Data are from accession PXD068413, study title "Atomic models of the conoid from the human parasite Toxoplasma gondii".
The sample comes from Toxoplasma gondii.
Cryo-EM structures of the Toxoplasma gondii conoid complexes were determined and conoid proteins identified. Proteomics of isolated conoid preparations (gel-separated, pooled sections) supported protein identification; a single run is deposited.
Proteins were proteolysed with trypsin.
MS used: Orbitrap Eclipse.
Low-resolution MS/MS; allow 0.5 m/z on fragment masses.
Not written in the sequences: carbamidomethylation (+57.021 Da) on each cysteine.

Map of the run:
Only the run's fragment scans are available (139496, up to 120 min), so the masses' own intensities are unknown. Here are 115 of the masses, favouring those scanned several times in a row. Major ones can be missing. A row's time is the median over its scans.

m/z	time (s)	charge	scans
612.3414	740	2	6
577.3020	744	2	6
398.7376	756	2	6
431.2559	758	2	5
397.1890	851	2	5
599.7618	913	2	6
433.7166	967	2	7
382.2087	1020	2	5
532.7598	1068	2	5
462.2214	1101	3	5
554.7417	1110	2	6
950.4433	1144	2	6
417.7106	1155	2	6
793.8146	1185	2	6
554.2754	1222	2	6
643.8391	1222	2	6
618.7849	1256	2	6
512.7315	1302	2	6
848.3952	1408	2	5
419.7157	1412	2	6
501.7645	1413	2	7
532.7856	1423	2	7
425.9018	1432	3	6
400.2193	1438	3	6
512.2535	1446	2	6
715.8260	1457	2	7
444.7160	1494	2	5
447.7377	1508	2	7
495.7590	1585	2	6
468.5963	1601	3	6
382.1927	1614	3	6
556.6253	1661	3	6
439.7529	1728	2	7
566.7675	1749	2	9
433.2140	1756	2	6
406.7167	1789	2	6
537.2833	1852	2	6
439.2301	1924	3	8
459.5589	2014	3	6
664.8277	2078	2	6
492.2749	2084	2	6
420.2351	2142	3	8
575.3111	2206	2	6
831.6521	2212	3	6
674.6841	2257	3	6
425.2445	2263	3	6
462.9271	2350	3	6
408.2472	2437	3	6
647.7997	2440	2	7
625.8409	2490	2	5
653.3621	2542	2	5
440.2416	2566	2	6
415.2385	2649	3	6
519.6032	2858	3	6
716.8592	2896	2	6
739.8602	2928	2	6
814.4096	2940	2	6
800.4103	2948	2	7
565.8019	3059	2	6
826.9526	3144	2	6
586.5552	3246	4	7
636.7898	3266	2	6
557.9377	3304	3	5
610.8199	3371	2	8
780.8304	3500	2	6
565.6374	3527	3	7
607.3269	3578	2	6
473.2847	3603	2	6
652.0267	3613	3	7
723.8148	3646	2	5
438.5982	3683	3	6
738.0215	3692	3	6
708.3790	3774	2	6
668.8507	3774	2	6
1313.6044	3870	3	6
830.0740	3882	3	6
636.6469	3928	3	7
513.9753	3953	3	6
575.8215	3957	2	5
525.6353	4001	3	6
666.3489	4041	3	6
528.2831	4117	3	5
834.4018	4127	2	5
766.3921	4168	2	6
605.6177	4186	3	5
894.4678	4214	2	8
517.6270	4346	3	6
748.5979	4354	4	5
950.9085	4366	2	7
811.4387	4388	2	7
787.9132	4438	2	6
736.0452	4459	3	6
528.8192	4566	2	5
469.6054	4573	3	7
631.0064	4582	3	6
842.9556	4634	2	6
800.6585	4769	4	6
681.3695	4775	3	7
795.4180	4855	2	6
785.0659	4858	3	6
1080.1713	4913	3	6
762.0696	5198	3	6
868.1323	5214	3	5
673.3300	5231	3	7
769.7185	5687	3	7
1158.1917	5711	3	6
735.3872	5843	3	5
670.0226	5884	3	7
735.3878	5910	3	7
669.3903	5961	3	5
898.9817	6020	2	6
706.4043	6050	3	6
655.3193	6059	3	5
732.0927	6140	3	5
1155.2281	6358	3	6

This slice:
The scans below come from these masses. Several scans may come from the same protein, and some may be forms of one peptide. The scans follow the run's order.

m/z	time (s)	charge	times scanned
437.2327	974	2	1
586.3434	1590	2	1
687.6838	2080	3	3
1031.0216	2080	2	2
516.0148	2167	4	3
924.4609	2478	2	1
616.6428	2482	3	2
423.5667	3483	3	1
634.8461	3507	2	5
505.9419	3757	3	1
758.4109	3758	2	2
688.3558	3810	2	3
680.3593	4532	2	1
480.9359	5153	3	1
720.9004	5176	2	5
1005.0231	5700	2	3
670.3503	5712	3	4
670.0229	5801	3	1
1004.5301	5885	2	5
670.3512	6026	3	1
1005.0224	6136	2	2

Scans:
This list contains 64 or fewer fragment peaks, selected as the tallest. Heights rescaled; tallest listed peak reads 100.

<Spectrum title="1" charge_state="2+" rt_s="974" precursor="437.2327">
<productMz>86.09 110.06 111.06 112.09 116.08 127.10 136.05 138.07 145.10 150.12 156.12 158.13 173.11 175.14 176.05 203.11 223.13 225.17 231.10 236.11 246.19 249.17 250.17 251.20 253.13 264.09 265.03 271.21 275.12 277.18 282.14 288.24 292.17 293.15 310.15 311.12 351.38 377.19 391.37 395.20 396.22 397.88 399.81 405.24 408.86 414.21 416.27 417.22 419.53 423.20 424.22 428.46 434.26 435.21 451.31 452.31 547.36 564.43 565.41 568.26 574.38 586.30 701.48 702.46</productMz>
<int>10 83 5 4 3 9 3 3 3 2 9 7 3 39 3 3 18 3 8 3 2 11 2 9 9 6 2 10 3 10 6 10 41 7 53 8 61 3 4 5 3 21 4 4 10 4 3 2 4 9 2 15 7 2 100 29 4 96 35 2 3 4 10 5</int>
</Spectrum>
Candidate sequences:
#1 GDHIYIR (very high)
Source protein: Myosin H (TGME49_243250, A0A125YQD4)
Assigned peaks:
86.09 L/I immonium
110.06 H immonium
136.05 Y immonium
145.10 a2
158.13 y1-NH3
173.11 b2
175.14 y1
271.21 y2-NH3
282.14 a3
288.24 y2
292.17 b3-H2O
310.15 b3
351.38 y5(2+)
395.20 a4
405.24 b4-H2O
408.86 y6(2+)
423.20 b4
424.22 b4 M+1
428.46 precursor-H2O(2+)
434.26 y3-NH3
435.21 y3-NH3 M+1
451.31 y3
452.31 y3 M+1
547.36 y4-NH3
564.43 y4
565.41 y4 M+1
568.26 b5-H2O
586.30 b5
701.48 y5
702.46 y5 M+1

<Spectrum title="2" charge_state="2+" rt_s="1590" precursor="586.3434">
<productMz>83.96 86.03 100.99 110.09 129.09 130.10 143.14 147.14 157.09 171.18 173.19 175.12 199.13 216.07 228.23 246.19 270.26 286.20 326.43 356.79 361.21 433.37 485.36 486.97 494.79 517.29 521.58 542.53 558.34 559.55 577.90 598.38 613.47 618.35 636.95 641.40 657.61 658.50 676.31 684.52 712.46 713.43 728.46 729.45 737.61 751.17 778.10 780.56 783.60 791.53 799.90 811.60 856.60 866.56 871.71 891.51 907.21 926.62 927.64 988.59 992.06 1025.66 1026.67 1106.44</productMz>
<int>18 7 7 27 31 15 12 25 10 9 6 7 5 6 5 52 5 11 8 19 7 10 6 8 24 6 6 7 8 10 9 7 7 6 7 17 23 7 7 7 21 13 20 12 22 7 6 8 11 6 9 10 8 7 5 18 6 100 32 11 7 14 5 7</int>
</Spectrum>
Candidate sequences:
#1 RGGITGVAVDVK (very high)
Source protein: Myosin H (TGME49_243250, A0A125YQD4)
Assigned peaks:
86.03 L/I immonium
129.09 a1 or y1-H2O
147.14 y1
228.23 y2-H2O
246.19 y2
356.79 b8(2+)
361.21 y3
485.36 b5
641.40 b7
684.52 a8
712.46 b8
713.43 b8 M+1
811.60 b9
926.62 b10
927.64 b10 M+1
1025.66 b11
1026.67 b11 M+1

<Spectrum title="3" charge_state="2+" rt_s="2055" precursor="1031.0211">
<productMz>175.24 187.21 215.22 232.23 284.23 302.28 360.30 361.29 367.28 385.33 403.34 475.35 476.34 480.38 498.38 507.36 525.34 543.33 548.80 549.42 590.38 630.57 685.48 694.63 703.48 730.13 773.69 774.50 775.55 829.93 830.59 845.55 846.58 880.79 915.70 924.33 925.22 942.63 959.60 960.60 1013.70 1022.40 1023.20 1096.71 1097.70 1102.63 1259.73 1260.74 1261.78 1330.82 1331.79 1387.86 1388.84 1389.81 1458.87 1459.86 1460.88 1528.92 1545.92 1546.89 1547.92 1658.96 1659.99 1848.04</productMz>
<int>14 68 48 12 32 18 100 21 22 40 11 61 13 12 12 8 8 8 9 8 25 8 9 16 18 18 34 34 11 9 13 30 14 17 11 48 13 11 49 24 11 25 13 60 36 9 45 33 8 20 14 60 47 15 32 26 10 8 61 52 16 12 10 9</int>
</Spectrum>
Candidate sequences:
#1 TISTLSAGAYHNAAIDDKGR (very high)
Source protein: Myosin H (TGME49_243250, A0A125YQD4)
Assigned peaks:
175.24 y1
187.21 a2
215.22 b2
232.23 y2
284.23 b3-H2O
302.28 b3
360.30 y3
361.29 y3 M+1
385.33 b4-H2O
403.34 b4
475.35 y4
476.34 y4 M+1
498.38 b5-H2O
548.80 y10(2+)
590.38 y5
630.57 y11(2+)
685.48 y6-H2O or y13-H2O(2+)
694.63 y13(2+)
703.48 y6
730.13 y14(2+)
773.69 y15(2+)
774.50 y7
775.55 y7 M+1
829.93 y16(2+)
845.55 y8
846.58 y8 M+1
880.79 y17(2+)
924.33 y18(2+)
942.63 y9-NH3
959.60 y9
960.60 y9 M+1
1022.40 precursor-H2O(2+)
1096.71 y10
1097.70 y10 M+1
1102.63 b11
1259.73 y11
1260.74 y11 M+1
1330.82 y12
1331.79 y12 M+1
1387.86 y13
1388.84 y13 M+1
1458.87 y14
1459.86 y14 M+1
1545.92 y15
1546.89 y15 M+1
1658.96 y16
1659.99 y16 M+1

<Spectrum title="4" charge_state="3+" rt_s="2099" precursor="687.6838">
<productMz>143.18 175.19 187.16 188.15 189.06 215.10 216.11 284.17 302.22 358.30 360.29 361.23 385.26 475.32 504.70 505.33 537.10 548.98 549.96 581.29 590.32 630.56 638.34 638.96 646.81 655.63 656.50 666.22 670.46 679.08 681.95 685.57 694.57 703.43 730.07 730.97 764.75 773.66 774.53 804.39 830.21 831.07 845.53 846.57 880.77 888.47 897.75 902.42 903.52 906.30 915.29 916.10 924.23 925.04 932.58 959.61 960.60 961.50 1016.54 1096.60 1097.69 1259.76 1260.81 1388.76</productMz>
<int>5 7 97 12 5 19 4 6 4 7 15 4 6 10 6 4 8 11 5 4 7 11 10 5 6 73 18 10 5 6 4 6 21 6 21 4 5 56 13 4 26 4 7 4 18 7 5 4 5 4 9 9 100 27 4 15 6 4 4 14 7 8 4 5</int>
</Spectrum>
The same neutral mass as scan 3, at another charge. Recurring here: scan 3's y11, y11(2+), y13(2+), y14(2+), y15(2+), y16(2+), y17(2+) and y18(2+).
Candidate sequences:
#1 TISTLSAGAYHNAAIDDKGR (very high)
Source protein: Myosin H (TGME49_243250, A0A125YQD4)
Assigned peaks:
175.19 y1
187.16 a2
215.10 b2
284.17 b3-H2O
302.22 b3
360.29 y3
361.23 y3 M+1
385.26 b4-H2O
475.32 y4
548.98 y10(2+)
590.32 y5
630.56 y11(2+)
666.22 y12(2+)
681.95 precursor-H2O(3+)
694.57 y13(2+)
703.43 y6
730.07 y14(2+)
773.66 y15(2+)
830.21 y16(2+)
845.53 y8
846.57 y8 M+1
880.77 y17(2+)
915.29 y18-H2O(2+) or b18(2+)
924.23 y18(2+)
959.61 y9
960.60 y9 M+1
1096.60 y10
1097.69 y10 M+1
1259.76 y11
1260.81 y11 M+1

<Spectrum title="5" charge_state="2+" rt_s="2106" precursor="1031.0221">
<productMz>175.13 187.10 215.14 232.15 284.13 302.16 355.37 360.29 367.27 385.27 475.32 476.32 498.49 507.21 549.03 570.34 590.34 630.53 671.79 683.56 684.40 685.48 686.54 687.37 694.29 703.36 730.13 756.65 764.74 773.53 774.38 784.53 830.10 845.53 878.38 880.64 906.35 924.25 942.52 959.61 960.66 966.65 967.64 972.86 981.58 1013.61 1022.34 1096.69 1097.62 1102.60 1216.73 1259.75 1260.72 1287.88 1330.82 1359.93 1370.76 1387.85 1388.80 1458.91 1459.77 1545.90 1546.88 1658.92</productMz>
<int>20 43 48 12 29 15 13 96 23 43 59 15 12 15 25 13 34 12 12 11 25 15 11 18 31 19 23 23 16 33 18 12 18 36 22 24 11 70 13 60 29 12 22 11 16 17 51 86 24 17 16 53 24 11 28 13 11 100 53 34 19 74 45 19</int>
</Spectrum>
The same neutral mass as scan 4, at another charge and at about the same time. The peaks in common include that scan's y11, y11(2+), y13(2+), y14(2+), y15(2+), y16(2+), y17(2+) and y18(2+).
Candidate sequences:
#1 TISTLSAGAYHNAAIDDKGR (very high)
Source protein: Myosin H (TGME49_243250, A0A125YQD4)
Assigned peaks:
175.13 y1
187.10 a2
215.14 b2
232.15 y2
284.13 b3-H2O
302.16 b3
360.29 y3
385.27 b4-H2O
475.32 y4
476.32 y4 M+1
498.49 b5-H2O
549.03 y10(2+)
590.34 y5
630.53 y11(2+)
694.29 y13(2+)
703.36 y6
730.13 y14(2+)
756.65 y7-H2O
773.53 y15(2+)
784.53 b9-H2O
830.10 y16(2+)
845.53 y8
880.64 y17(2+)
924.25 y18(2+)
942.52 y9-NH3
959.61 y9
960.66 y9 M+1
1022.34 precursor-H2O(2+)
1096.69 y10
1097.62 y10 M+1
1102.60 b11
1216.73 b12
1259.75 y11
1260.72 y11 M+1
1287.88 b13
1330.82 y12
1370.76 y13-NH3
1387.85 y13
1388.80 y13 M+1
1458.91 y14
1459.77 y14 M+1
1545.90 y15
1546.88 y15 M+1
1658.92 y16

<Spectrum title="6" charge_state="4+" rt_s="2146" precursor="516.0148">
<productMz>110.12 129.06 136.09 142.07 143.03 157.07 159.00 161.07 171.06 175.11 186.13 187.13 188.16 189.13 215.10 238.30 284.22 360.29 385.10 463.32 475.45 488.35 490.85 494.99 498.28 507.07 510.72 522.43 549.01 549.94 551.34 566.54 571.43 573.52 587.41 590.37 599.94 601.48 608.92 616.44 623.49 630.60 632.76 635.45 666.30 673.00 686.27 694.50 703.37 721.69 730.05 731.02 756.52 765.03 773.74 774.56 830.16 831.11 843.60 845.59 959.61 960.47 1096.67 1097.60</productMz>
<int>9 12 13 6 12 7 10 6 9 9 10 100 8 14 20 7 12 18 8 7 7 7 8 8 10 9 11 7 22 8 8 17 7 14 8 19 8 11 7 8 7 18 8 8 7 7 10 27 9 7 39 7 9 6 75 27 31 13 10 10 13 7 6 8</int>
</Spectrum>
Same neutral mass as scan 5, in a different charge state. Recurring here: scan 5's y9, y10, y10(2+), y11(2+), y13(2+), y14(2+), y15(2+) and y16(2+).
Candidate sequences:
#1 TISTLSAGAYHNAAIDDKGR (very high)
Source protein: Myosin H (TGME49_243250, A0A125YQD4)
Assigned peaks:
110.12 H immonium
136.09 Y immonium
175.11 y1
187.13 a2
215.10 b2 or y2-NH3
238.30 y4(2+)
284.22 b3-H2O
360.29 y3
463.32 y13(3+)
475.45 y4
488.35 a5
498.28 b5-H2O
549.01 y10(2+)
587.41 y17(3+)
590.37 y5
599.94 b12-H2O(2+)
608.92 b12(2+)
630.60 y11(2+)
635.45 b13-H2O(2+)
694.50 y13(2+)
703.37 y6
730.05 y14(2+)
756.52 y7-H2O
773.74 y15(2+)
830.16 y16(2+)
845.59 y8
959.61 y9
960.47 y9 M+1
1096.67 y10

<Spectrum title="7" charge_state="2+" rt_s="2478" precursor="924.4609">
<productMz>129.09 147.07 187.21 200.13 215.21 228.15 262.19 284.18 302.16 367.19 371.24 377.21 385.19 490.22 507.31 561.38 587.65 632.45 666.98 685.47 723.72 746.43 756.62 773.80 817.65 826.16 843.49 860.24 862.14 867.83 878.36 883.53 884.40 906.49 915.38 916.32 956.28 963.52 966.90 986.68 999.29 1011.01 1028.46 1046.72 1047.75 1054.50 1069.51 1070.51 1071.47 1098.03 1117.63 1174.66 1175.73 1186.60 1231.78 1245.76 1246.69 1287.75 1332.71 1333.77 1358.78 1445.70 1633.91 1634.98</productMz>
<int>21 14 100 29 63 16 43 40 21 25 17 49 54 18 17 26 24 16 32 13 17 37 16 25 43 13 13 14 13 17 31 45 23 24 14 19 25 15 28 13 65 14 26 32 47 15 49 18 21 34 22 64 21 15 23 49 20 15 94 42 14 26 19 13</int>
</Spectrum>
Relative to scan 3, the neutral mass is about 213.12 Da lighter. Shared peaks include that scan's b2 and b3. Shifted by that mass: that scan's y3 to 147.07 (y1 here), y4 to 262.19 (y2 here), y5 to 377.21 (y3 here), y6 to 490.22 (y4 here), y7 to 561.38 (y5 here).
Candidate sequences:
#1 TISTLSAGAYHNAAIDDK (very high)
Source protein: Myosin H (TGME49_243250, A0A125YQD4)
Assigned peaks:
129.09 y1-H2O
147.07 y1
187.21 a2
215.21 b2
262.19 y2
284.18 b3-H2O
302.16 b3
377.21 y3
490.22 y4
561.38 y5
632.45 y6
666.98 y13(2+)
723.72 y14(2+)
746.43 y7
817.65 y16(2+)
883.53 y8
884.40 y8 M+1
915.38 precursor-H2O(2+)
1046.72 y9
1117.63 y10
1174.66 y11
1175.73 y11 M+1
1245.76 y12
1246.69 y12 M+1
1287.75 b13
1332.71 y13
1333.77 y13 M+1
1358.78 b14
1445.70 y14
1633.91 y16
1634.98 y16 M+1

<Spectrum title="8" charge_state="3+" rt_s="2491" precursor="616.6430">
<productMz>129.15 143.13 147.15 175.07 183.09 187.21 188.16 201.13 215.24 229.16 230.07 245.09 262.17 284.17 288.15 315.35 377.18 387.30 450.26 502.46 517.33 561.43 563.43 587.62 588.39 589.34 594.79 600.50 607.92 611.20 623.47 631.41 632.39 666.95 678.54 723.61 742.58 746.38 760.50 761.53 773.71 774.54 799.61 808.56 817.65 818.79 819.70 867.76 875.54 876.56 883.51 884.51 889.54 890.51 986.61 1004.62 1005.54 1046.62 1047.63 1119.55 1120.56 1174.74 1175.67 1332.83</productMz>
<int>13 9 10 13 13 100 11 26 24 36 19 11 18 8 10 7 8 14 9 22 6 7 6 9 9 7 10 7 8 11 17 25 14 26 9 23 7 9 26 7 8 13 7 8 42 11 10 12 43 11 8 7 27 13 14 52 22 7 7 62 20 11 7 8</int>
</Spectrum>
Same neutral mass as scan 7, in a different charge state and at about the same time. Shared peaks include that scan's y7, y8, y9, y11, y13, y13(2+), y14(2+) and y16(2+).
Candidate sequences:
#1 TISTLSAGAYHNAAIDDK (very high)
Source protein: Myosin H (TGME49_243250, A0A125YQD4)
Assigned peaks:
129.15 y1-H2O
147.15 y1
187.21 a2
215.24 b2
245.09 y2-NH3
262.17 y2
284.17 b3-H2O
377.18 y3
561.43 y5
587.62 y11(2+)
623.47 y12(2+)
666.95 y13(2+)
723.61 y14(2+)
746.38 y7
808.56 y16-H2O(2+)
817.65 y16(2+)
883.51 y8
1046.62 y9
1174.74 y11
1175.67 y11 M+1
1332.83 y13

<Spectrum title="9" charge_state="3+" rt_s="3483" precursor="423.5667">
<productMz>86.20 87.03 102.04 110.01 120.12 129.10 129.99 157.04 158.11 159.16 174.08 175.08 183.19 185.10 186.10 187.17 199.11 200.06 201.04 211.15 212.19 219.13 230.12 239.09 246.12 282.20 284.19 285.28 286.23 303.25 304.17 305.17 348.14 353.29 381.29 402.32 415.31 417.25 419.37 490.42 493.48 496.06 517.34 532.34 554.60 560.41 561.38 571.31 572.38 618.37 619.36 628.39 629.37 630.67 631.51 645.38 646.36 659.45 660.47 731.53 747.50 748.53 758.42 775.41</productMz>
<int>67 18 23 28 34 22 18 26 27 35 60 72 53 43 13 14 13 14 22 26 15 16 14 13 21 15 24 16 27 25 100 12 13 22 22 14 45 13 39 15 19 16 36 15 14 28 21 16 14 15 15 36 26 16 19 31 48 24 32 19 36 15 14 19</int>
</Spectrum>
Candidate sequences:
#1 IAVPIENIDER (very high)
Source protein: Myosin H (TGME49_243250, A0A125YQD4)
Assigned peaks:
86.20 L/I immonium
157.04 a2 or y1-H2O
158.11 y1-NH3
175.08 y1
185.10 b2
284.19 b3
304.17 y2
353.29 a4
381.29 b4
419.37 y3
493.48 y8(2+)
532.34 y4
646.36 y5
775.41 y6

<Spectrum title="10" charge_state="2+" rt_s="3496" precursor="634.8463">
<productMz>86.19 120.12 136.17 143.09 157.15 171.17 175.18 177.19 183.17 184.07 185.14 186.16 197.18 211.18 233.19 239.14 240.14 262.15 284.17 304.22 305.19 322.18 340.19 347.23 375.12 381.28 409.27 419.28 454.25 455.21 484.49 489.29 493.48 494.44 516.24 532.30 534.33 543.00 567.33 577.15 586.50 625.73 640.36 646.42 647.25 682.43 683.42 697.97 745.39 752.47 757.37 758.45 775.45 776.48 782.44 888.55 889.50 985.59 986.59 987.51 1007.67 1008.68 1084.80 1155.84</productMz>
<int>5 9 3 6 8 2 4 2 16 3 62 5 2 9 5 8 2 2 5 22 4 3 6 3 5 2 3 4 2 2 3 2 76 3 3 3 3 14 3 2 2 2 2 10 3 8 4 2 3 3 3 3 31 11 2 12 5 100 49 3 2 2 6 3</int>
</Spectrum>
The same neutral mass as scan 9, at another charge and at about the same time. Recurring here: that scan's b4, y1, y2, y3, y4, y5, y6 and y8(2+).
Candidate sequences:
#1 IAVPIENIDER (very high)
Source protein: Myosin H (TGME49_243250, A0A125YQD4)
Assigned peaks:
175.18 y1
185.14 b2
284.17 b3
304.22 y2
381.28 b4
419.28 y3
493.48 y8(2+)
494.44 b5
532.30 y4
543.00 y9(2+)
646.42 y5
647.25 y5 M+1
757.37 y6-H2O
758.45 y6-NH3
775.45 y6
776.48 y6 M+1
888.55 y7
889.50 y7 M+1
985.59 y8
986.59 y8 M+1

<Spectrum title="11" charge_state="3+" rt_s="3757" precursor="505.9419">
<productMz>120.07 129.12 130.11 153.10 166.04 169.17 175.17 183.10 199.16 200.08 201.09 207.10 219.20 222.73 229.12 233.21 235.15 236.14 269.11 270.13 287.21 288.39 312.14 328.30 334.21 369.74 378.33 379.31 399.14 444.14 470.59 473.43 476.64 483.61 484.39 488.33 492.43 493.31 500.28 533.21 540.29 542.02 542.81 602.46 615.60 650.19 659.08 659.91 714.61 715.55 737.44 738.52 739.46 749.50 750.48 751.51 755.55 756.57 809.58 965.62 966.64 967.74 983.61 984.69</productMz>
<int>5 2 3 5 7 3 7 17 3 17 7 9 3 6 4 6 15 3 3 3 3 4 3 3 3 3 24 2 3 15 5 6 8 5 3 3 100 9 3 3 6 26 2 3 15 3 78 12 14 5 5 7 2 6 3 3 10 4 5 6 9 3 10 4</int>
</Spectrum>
Candidate sequences:
#1 AQSFVPMPVDLRR (very high)
Source protein: Myosin H (TGME49_243250, A0A125YQD4)
Assigned peaks:
120.07 F immonium
175.17 y1
183.10 b2-NH3
200.08 b2
270.13 b3-NH3
287.21 b3
378.33 y6(2+)
444.14 y7(2+) or y3
476.64 y12-H2O(3+) or y12-NH3(3+)
492.43 y8(2+)
542.02 y9(2+)
615.60 y10(2+)
659.08 y11(2+)
755.55 y6
756.57 y6 M+1
966.64 y8-NH3
967.74 y8-NH3 M+1
983.61 y8
984.69 y8 M+1

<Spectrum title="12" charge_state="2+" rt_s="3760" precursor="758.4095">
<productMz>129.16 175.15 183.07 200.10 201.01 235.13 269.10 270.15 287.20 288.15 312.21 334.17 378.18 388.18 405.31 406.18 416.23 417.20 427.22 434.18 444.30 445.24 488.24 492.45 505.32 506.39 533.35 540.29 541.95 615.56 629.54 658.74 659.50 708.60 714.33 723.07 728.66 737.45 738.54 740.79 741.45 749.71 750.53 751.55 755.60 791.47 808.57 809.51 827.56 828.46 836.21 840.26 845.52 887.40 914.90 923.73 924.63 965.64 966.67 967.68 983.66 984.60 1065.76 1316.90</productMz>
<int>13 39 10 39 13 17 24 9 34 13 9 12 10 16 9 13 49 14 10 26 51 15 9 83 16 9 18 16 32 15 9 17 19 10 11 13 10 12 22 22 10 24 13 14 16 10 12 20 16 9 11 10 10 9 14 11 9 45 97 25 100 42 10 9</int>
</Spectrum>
Same neutral mass as scan 11, in a different charge state and at about the same time. Recurring here: that scan's b2, b3, y1, y6, y8, y8(2+), y9(2+) and y10(2+).
Candidate sequences:
#1 AQSFVPMPVDLRR (very high)
Source protein: Myosin H (TGME49_243250, A0A125YQD4)
Assigned peaks:
175.15 y1
183.07 b2-NH3
200.10 b2
269.10 b3-H2O
287.20 b3
406.18 a4
416.23 b4-H2O
434.18 b4
444.30 y3
445.24 y3 M+1
492.45 y8(2+)
505.32 a5
533.35 b5
541.95 y9(2+)
615.56 y10(2+)
723.07 y12(2+)
737.45 y6-H2O
738.54 y6-NH3
749.71 precursor-H2O(2+)
755.60 y6
983.66 y8
984.60 y8 M+1
1316.90 y11

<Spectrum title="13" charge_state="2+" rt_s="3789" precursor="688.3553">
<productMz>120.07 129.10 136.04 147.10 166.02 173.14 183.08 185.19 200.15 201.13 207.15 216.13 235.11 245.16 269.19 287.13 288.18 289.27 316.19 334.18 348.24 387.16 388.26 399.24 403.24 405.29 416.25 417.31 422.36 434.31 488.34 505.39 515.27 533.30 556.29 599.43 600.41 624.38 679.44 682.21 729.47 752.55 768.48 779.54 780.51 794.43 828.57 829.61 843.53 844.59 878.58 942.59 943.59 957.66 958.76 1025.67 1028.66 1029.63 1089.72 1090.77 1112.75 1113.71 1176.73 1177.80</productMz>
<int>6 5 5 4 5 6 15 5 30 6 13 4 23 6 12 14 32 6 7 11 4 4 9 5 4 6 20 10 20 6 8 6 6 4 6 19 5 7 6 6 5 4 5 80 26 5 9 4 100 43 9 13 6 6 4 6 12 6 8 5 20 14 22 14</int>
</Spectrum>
Relative to scan 11, this peptide measures about 140.11 Da lighter. Shared peaks include that scan's b2 and b3. Moved by the same mass, divided by the ion's charge: that scan's y8 to 843.53 (y7 here), y8(2+) to 422.36 (y7(2+) here).
Candidate sequences:
#1 AQSFVPM(+15.99)PVDLR (very high)
Source protein: Myosin H (TGME49_243250, A0A125YQD4)
Assigned peaks:
120.07 F immonium
183.08 b2-NH3
200.15 b2
269.19 b3-H2O
287.13 b3
288.18 y2
403.24 y3
416.25 b4-H2O
422.36 y7(2+)
434.31 b4
505.39 a5
515.27 b5-H2O
533.30 b5
599.43 y5
600.41 y5 M+1
679.44 precursor-H2O(2+)
729.47 y6-NH3
843.53 y7
844.59 y7 M+1
942.59 y8
943.59 y8 M+1
1089.72 y9
1090.77 y9 M+1
1176.73 y10
1177.80 y10 M+1

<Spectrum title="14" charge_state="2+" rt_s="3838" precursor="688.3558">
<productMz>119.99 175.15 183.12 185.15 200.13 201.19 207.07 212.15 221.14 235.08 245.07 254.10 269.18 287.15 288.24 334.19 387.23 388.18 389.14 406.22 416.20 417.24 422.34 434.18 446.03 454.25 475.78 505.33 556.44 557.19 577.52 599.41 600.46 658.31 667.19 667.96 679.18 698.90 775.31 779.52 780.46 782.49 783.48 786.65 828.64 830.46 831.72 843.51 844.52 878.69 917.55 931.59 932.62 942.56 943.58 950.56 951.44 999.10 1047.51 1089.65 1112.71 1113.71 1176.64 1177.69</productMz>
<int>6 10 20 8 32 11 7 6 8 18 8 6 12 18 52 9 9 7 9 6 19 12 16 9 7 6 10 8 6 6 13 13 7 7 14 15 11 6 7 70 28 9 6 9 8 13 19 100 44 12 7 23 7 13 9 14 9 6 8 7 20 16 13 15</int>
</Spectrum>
The same precursor as scan 13. Shared peaks include that scan's b4, y2, y5, y7, y7(2+), y8, y9 and y10.
Candidate sequences:
#1 AQSFVPM(+15.99)PVDLR (very high)
Source protein: Myosin H (TGME49_243250, A0A125YQD4)
Assigned peaks:
119.99 F immonium
175.15 y1
183.12 b2-NH3
200.13 b2
269.18 b3-H2O
287.15 b3
288.24 y2
406.22 a4
416.20 b4-H2O
422.34 y7(2+)
434.18 b4
505.33 a5
599.41 y5
600.46 y5 M+1
843.51 y7
844.52 y7 M+1
942.56 y8
943.58 y8 M+1
1089.65 y9
1176.64 y10

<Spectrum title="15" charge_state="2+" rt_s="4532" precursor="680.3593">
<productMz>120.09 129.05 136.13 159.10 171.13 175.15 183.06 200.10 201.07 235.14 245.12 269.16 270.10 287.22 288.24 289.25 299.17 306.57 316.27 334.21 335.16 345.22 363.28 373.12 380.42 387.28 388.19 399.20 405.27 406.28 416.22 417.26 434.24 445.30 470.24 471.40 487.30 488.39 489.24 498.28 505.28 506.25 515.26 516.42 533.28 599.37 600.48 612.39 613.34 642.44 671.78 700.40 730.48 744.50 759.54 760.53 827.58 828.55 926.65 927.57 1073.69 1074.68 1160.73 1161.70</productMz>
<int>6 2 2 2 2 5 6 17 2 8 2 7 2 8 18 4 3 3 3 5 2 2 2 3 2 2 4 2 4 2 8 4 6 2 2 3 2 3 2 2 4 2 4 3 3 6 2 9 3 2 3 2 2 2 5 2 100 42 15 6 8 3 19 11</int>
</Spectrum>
Compared with scan 13, this peptide measures about 15.99 Da lighter. Shared peaks include that scan's b2, b3, b4, b5, y2 and y5. Moved by the same mass: that scan's y7 to 827.58, y8 to 926.65, y9 to 1073.69, y10 to 1160.73.
Candidate sequences:
#1 AQSFVPMPVDLR (very high)
Source protein: Myosin H (TGME49_243250, A0A125YQD4)
Assigned peaks:
120.09 F immonium
175.15 y1
183.06 b2-NH3
200.10 b2
269.16 b3-H2O
287.22 b3
288.24 y2
416.22 b4-H2O
434.24 b4
505.28 a5
515.26 b5-H2O
533.28 b5
599.37 y5
600.48 y5 M+1
612.39 b6-H2O
730.48 y6
744.50 b7-NH3
827.58 y7
828.55 y7 M+1
926.65 y8
927.57 y8 M+1
1073.69 y9
1074.68 y9 M+1
1160.73 y10
1161.70 y10 M+1

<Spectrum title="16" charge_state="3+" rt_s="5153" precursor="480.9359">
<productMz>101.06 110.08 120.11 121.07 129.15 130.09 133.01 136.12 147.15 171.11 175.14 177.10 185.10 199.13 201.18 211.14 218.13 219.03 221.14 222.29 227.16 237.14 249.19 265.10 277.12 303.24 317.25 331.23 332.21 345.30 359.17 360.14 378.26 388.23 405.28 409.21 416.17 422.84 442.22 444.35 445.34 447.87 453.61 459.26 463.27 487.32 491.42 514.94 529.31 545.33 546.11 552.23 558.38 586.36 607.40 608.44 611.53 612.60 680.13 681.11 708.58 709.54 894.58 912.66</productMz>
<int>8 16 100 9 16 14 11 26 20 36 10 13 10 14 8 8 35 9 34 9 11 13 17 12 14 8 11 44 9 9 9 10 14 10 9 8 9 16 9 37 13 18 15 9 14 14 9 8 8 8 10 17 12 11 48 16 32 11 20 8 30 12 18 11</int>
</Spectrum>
Candidate sequences:
#1 VVCGLGFTYLLAK (very high)
Source protein: Myosin H (TGME49_243250, A0A125YQD4)
Assigned peaks:
120.11 F immonium
129.15 y1-H2O
136.12 Y immonium
147.15 y1
171.11 a2
199.13 b2
201.18 y2-NH3
218.13 y2
331.23 y3
359.17 b3
388.23 a4
416.17 b4
444.35 y4
445.34 y4 M+1
529.31 b5
586.36 b6
607.40 y5
608.44 y5 M+1
708.58 y6
709.54 y6 M+1
912.66 y8

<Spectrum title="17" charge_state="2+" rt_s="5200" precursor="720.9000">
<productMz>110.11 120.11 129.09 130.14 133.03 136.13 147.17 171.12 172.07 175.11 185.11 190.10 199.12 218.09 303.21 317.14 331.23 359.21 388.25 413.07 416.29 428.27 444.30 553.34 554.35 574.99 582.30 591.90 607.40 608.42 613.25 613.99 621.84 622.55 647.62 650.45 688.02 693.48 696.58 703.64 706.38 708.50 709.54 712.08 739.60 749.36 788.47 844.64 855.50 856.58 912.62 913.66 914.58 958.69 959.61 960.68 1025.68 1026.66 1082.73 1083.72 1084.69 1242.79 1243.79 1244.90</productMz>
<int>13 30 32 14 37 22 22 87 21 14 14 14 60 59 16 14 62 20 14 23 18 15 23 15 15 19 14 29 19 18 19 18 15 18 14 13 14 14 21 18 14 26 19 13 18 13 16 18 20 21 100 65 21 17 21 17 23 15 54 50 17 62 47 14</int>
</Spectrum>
The same neutral mass as scan 16, at another charge. Shared peaks include that scan's b3, b4, y1, y2, y4, y5, y6 and y8.
Candidate sequences:
#1 VVCGLGFTYLLAK (very high)
Source protein: Myosin H (TGME49_243250, A0A125YQD4)
Assigned peaks:
120.11 F immonium
129.09 y1-H2O
136.13 Y immonium
147.17 y1
171.12 a2
199.12 b2
218.09 y2
331.23 y3 or a3
359.21 b3
388.25 a4
416.29 b4
428.27 y7(2+)
444.30 y4
607.40 y5
621.84 y11(2+)
708.50 y6
712.08 precursor-H2O(2+)
855.50 y7
912.62 y8
913.66 y8 M+1
1025.68 y9
1026.66 y9 M+1
1082.73 y10
1242.79 y11
1243.79 y11 M+1

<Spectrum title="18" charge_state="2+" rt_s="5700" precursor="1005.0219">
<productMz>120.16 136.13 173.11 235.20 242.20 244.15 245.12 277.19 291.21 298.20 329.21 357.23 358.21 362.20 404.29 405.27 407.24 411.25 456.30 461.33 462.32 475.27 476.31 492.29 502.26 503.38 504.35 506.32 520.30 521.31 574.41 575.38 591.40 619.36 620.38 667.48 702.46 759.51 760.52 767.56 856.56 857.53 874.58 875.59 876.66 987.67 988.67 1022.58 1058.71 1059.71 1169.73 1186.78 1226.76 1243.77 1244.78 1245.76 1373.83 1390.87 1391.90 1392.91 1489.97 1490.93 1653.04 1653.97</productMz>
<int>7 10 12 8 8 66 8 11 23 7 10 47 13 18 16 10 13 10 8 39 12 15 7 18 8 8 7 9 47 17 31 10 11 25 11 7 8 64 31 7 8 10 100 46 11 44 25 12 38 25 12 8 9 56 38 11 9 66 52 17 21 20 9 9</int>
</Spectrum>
Candidate sequences:
#1 DGALYVFGQAIN(+0.98)GQLGLGSK (high)
Source protein: Myosin H (TGME49_243250, A0A125YQD4)
Assigned peaks:
120.16 F immonium
136.13 Y immonium
173.11 b2
244.15 b3
291.21 y3
329.21 a4
357.23 b4
358.21 b4 M+1
404.29 y4
461.33 y5
462.32 y5 M+1
492.29 a5
502.26 b5-H2O
520.30 b5
521.31 b5 M+1
574.41 y6
575.38 y6 M+1
591.40 a6
619.36 b6
620.38 b6 M+1
702.46 y7
759.51 y8
760.52 y8 M+1
856.56 y9-H2O
857.53 y9-NH3
874.58 y9
875.59 y9 M+1
987.67 y10
988.67 y10 M+1
1022.58 b10
1058.71 y11
1059.71 y11 M+1
1169.73 y12-NH3
1186.78 y12
1226.76 y13-NH3
1243.77 y13
1244.78 y13 M+1
1373.83 y14-NH3
1390.87 y14
1391.90 y14 M+1
1489.97 y15
1490.93 y15 M+1
1653.04 y16
1653.97 y16 M+1

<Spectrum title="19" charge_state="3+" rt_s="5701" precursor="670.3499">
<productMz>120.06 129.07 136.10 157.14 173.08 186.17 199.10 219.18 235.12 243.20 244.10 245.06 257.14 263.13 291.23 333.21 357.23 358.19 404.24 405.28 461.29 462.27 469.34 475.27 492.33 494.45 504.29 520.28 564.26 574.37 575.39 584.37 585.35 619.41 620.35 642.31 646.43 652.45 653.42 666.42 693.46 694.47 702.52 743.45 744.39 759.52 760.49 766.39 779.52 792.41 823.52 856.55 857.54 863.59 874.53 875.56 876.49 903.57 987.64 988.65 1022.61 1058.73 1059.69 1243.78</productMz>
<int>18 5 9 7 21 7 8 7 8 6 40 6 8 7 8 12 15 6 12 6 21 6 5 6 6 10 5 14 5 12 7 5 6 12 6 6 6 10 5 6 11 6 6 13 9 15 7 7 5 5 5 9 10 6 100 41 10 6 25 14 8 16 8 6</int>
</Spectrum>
The same neutral mass as scan 18, at another charge and at about the same time. The peaks in common include that scan's y5, y6, y7, y8, y9, y10, y11 and y13.
Candidate sequences:
#1 DGALYVFGQAIN(+0.98)GQLGLGSK (high)
Source protein: Myosin H (TGME49_243250, A0A125YQD4)
Assigned peaks:
120.06 F immonium
129.07 y1-H2O
136.10 Y immonium
173.08 b2
244.10 b3
291.23 y3
357.23 b4
404.24 y4
461.29 y5
462.27 y5 M+1
492.33 a5
494.45 y10(2+)
520.28 b5
574.37 y6
619.41 b6
620.35 b6 M+1
702.52 y7
759.52 y8
760.49 y8 M+1
766.39 b7
823.52 b8
856.55 y9-H2O
857.54 y9-NH3
874.53 y9
875.56 y9 M+1
987.64 y10
988.65 y10 M+1
1022.61 b10
1058.73 y11
1059.69 y11 M+1
1243.78 y13

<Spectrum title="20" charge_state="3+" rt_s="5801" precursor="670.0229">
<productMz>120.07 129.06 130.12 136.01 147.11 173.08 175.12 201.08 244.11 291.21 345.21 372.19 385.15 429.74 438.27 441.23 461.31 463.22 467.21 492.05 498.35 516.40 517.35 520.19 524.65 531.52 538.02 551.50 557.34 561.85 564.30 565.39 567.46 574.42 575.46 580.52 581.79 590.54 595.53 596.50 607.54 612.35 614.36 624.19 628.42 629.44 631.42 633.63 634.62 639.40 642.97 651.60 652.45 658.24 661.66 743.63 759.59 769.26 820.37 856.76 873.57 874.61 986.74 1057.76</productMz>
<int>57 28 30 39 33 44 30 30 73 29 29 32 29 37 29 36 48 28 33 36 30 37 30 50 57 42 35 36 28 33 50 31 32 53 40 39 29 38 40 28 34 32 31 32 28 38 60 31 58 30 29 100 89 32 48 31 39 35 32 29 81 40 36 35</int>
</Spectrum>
Against scan 19, this peptide measures about 0.98 Da lighter. The peaks in common include that scan's b2, b3, b5, y3, y5, y6 and y8.
Candidate sequences:
#1 DGALYVFGQAINGQLGLGSK (very high)
Source protein: Myosin H (TGME49_243250, A0A125YQD4)
Assigned peaks:
120.07 F immonium
129.06 y1-H2O
136.01 Y immonium
147.11 y1
173.08 b2
244.11 b3
291.21 y3
461.31 y5
520.19 b5
557.34 y6-NH3
574.42 y6
759.59 y8
873.57 y9
874.61 y9 M+1
986.74 y10
1057.76 y11

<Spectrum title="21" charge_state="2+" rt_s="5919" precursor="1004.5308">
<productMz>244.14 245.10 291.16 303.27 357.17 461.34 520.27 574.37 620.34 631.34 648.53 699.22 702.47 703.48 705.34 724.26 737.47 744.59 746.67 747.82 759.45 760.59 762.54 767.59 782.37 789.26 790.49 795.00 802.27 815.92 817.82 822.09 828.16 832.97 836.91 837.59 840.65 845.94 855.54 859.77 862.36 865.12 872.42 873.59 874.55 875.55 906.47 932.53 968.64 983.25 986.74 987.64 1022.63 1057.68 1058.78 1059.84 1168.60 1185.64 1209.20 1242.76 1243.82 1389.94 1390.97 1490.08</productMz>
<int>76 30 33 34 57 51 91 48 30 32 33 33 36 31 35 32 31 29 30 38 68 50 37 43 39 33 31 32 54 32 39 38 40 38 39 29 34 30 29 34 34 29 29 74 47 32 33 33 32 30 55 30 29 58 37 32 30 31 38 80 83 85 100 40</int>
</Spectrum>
Same neutral mass as scan 20, at another charge, but 2 min later. Shared peaks include that scan's b5, y3, y5, y6, y8, y9, y10 and y11.
Candidate sequences:
#1 DGALYVFGQAINGQLGLGSK (very high)
Source protein: Myosin H (TGME49_243250, A0A125YQD4)
Assigned peaks:
244.14 b3
291.16 y3
357.17 b4
461.34 y5
520.27 b5
574.37 y6
702.47 y7
759.45 y8
855.54 y9-H2O
873.59 y9
874.55 y9 M+1
986.74 y10
987.64 y10 M+1
1022.63 b10
1057.68 y11
1058.78 y11 M+1
1185.64 y12
1242.76 y13
1389.94 y14

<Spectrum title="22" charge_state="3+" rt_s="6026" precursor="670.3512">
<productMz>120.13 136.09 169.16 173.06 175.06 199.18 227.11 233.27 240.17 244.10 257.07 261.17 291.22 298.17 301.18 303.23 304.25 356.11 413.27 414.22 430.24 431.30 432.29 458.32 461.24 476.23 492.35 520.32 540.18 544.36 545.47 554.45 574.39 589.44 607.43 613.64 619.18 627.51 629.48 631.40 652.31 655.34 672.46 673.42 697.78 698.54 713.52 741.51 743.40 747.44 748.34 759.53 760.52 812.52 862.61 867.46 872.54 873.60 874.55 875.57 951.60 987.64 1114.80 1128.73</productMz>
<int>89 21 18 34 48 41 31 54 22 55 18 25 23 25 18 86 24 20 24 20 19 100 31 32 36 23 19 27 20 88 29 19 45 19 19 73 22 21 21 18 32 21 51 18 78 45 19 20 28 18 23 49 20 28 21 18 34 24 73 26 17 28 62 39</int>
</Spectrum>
The same neutral mass as scan 18, in a different charge state, but 5 min later. The peaks in common include that scan's b5, b6, y3, y5, y6, y8, y9 and y10.
Candidate sequences:
#1 DGALYVFGQAIN(+0.98)GQLGLGSK (very high)
Source protein: Myosin H (TGME49_243250, A0A125YQD4)
Assigned peaks:
120.13 F immonium
136.09 Y immonium
173.06 b2
244.10 b3
291.22 y3
461.24 y5
520.32 b5
574.39 y6
619.18 b6
741.51 y8-H2O
748.34 b7-H2O
759.53 y8
760.52 y8 M+1
874.55 y9
875.57 y9 M+1
951.60 b9
987.64 y10

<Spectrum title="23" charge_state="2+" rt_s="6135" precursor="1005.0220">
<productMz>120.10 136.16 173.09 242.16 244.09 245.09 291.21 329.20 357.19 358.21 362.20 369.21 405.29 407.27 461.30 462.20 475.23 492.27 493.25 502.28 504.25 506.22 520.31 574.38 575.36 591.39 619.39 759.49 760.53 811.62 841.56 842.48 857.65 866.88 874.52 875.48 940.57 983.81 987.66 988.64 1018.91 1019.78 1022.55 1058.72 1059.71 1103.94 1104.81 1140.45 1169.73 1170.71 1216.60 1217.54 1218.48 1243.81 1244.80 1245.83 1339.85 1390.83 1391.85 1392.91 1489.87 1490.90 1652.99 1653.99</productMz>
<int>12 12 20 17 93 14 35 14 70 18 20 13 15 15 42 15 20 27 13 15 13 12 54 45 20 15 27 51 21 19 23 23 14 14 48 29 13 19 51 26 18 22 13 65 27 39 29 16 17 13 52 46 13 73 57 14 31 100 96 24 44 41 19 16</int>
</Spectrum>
Same precursor as scan 18, but 7 min later. The peaks in common include scan 18's y8, y9, y10, y11, y13, y14, y15 and y16.
Candidate sequences:
#1 DGALYVFGQAIN(+0.98)GQLGLGSK (high)
Source protein: Myosin H (TGME49_243250, A0A125YQD4)
Assigned peaks:
120.10 F immonium
136.16 Y immonium
173.09 b2
244.09 b3
291.21 y3
329.20 a4
357.19 b4
358.21 b4 M+1
461.30 y5
462.20 y5 M+1
492.27 a5
502.28 b5-H2O
520.31 b5
574.38 y6
575.36 y6 M+1
591.39 a6
619.39 b6
759.49 y8
760.53 y8 M+1
874.52 y9
875.48 y9 M+1
987.66 y10
988.64 y10 M+1
1022.55 b10
1058.72 y11
1059.71 y11 M+1
1169.73 y12-NH3
1170.71 y12-NH3 M+1
1243.81 y13
1244.80 y13 M+1
1390.83 y14
1391.85 y14 M+1
1489.87 y15
1490.90 y15 M+1
1652.99 y16
1653.99 y16 M+1

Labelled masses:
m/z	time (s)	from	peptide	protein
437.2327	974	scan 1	GDHIYIR	Myosin H (A0A125YQD4)
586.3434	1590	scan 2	RGGITGVAVDVK	Myosin H (A0A125YQD4)
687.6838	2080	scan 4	TISTLSAGAYHNAAIDDKGR	Myosin H (A0A125YQD4)
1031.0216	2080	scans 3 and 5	TISTLSAGAYHNAAIDDKGR	Myosin H (A0A125YQD4)
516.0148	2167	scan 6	TISTLSAGAYHNAAIDDKGR	Myosin H (A0A125YQD4)
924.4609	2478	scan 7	TISTLSAGAYHNAAIDDK	Myosin H (A0A125YQD4)
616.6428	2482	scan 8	TISTLSAGAYHNAAIDDK	Myosin H (A0A125YQD4)
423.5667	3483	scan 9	IAVPIENIDER	Myosin H (A0A125YQD4)
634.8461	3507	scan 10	IAVPIENIDER	Myosin H (A0A125YQD4)
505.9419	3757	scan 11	AQSFVPMPVDLRR	Myosin H (A0A125YQD4)
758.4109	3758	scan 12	AQSFVPMPVDLRR	Myosin H (A0A125YQD4)
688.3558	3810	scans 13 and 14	AQSFVPM(+15.99)PVDLR	Myosin H (A0A125YQD4)
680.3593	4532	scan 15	AQSFVPMPVDLR	Myosin H (A0A125YQD4)
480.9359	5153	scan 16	VVCGLGFTYLLAK	Myosin H (A0A125YQD4)
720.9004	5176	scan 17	VVCGLGFTYLLAK	Myosin H (A0A125YQD4)
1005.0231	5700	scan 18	DGALYVFGQAIN(+0.98)GQLGLGSK	Myosin H (A0A125YQD4)
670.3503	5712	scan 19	DGALYVFGQAIN(+0.98)GQLGLGSK	Myosin H (A0A125YQD4)
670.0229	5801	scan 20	DGALYVFGQAINGQLGLGSK	Myosin H (A0A125YQD4)
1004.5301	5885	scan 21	DGALYVFGQAINGQLGLGSK	Myosin H (A0A125YQD4)
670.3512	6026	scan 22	DGALYVFGQAIN(+0.98)GQLGLGSK	Myosin H (A0A125YQD4)
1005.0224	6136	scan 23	DGALYVFGQAIN(+0.98)GQLGLGSK	Myosin H (A0A125YQD4)

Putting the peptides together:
- Scans 1, 2, 3, 4, 5, 6, 7, 8, 9, 10, 11, 12, 13, 14, 15, 16, 17, 18, 19, 20, 21, 22 and 23: 9 peptides of Myosin H (TGME49_243250, A0A125YQD4). These scans cover residues 1248-1267, 1274-1280, 1306-1338, 1344-1354 and 1393-1416 of its 1513 residues.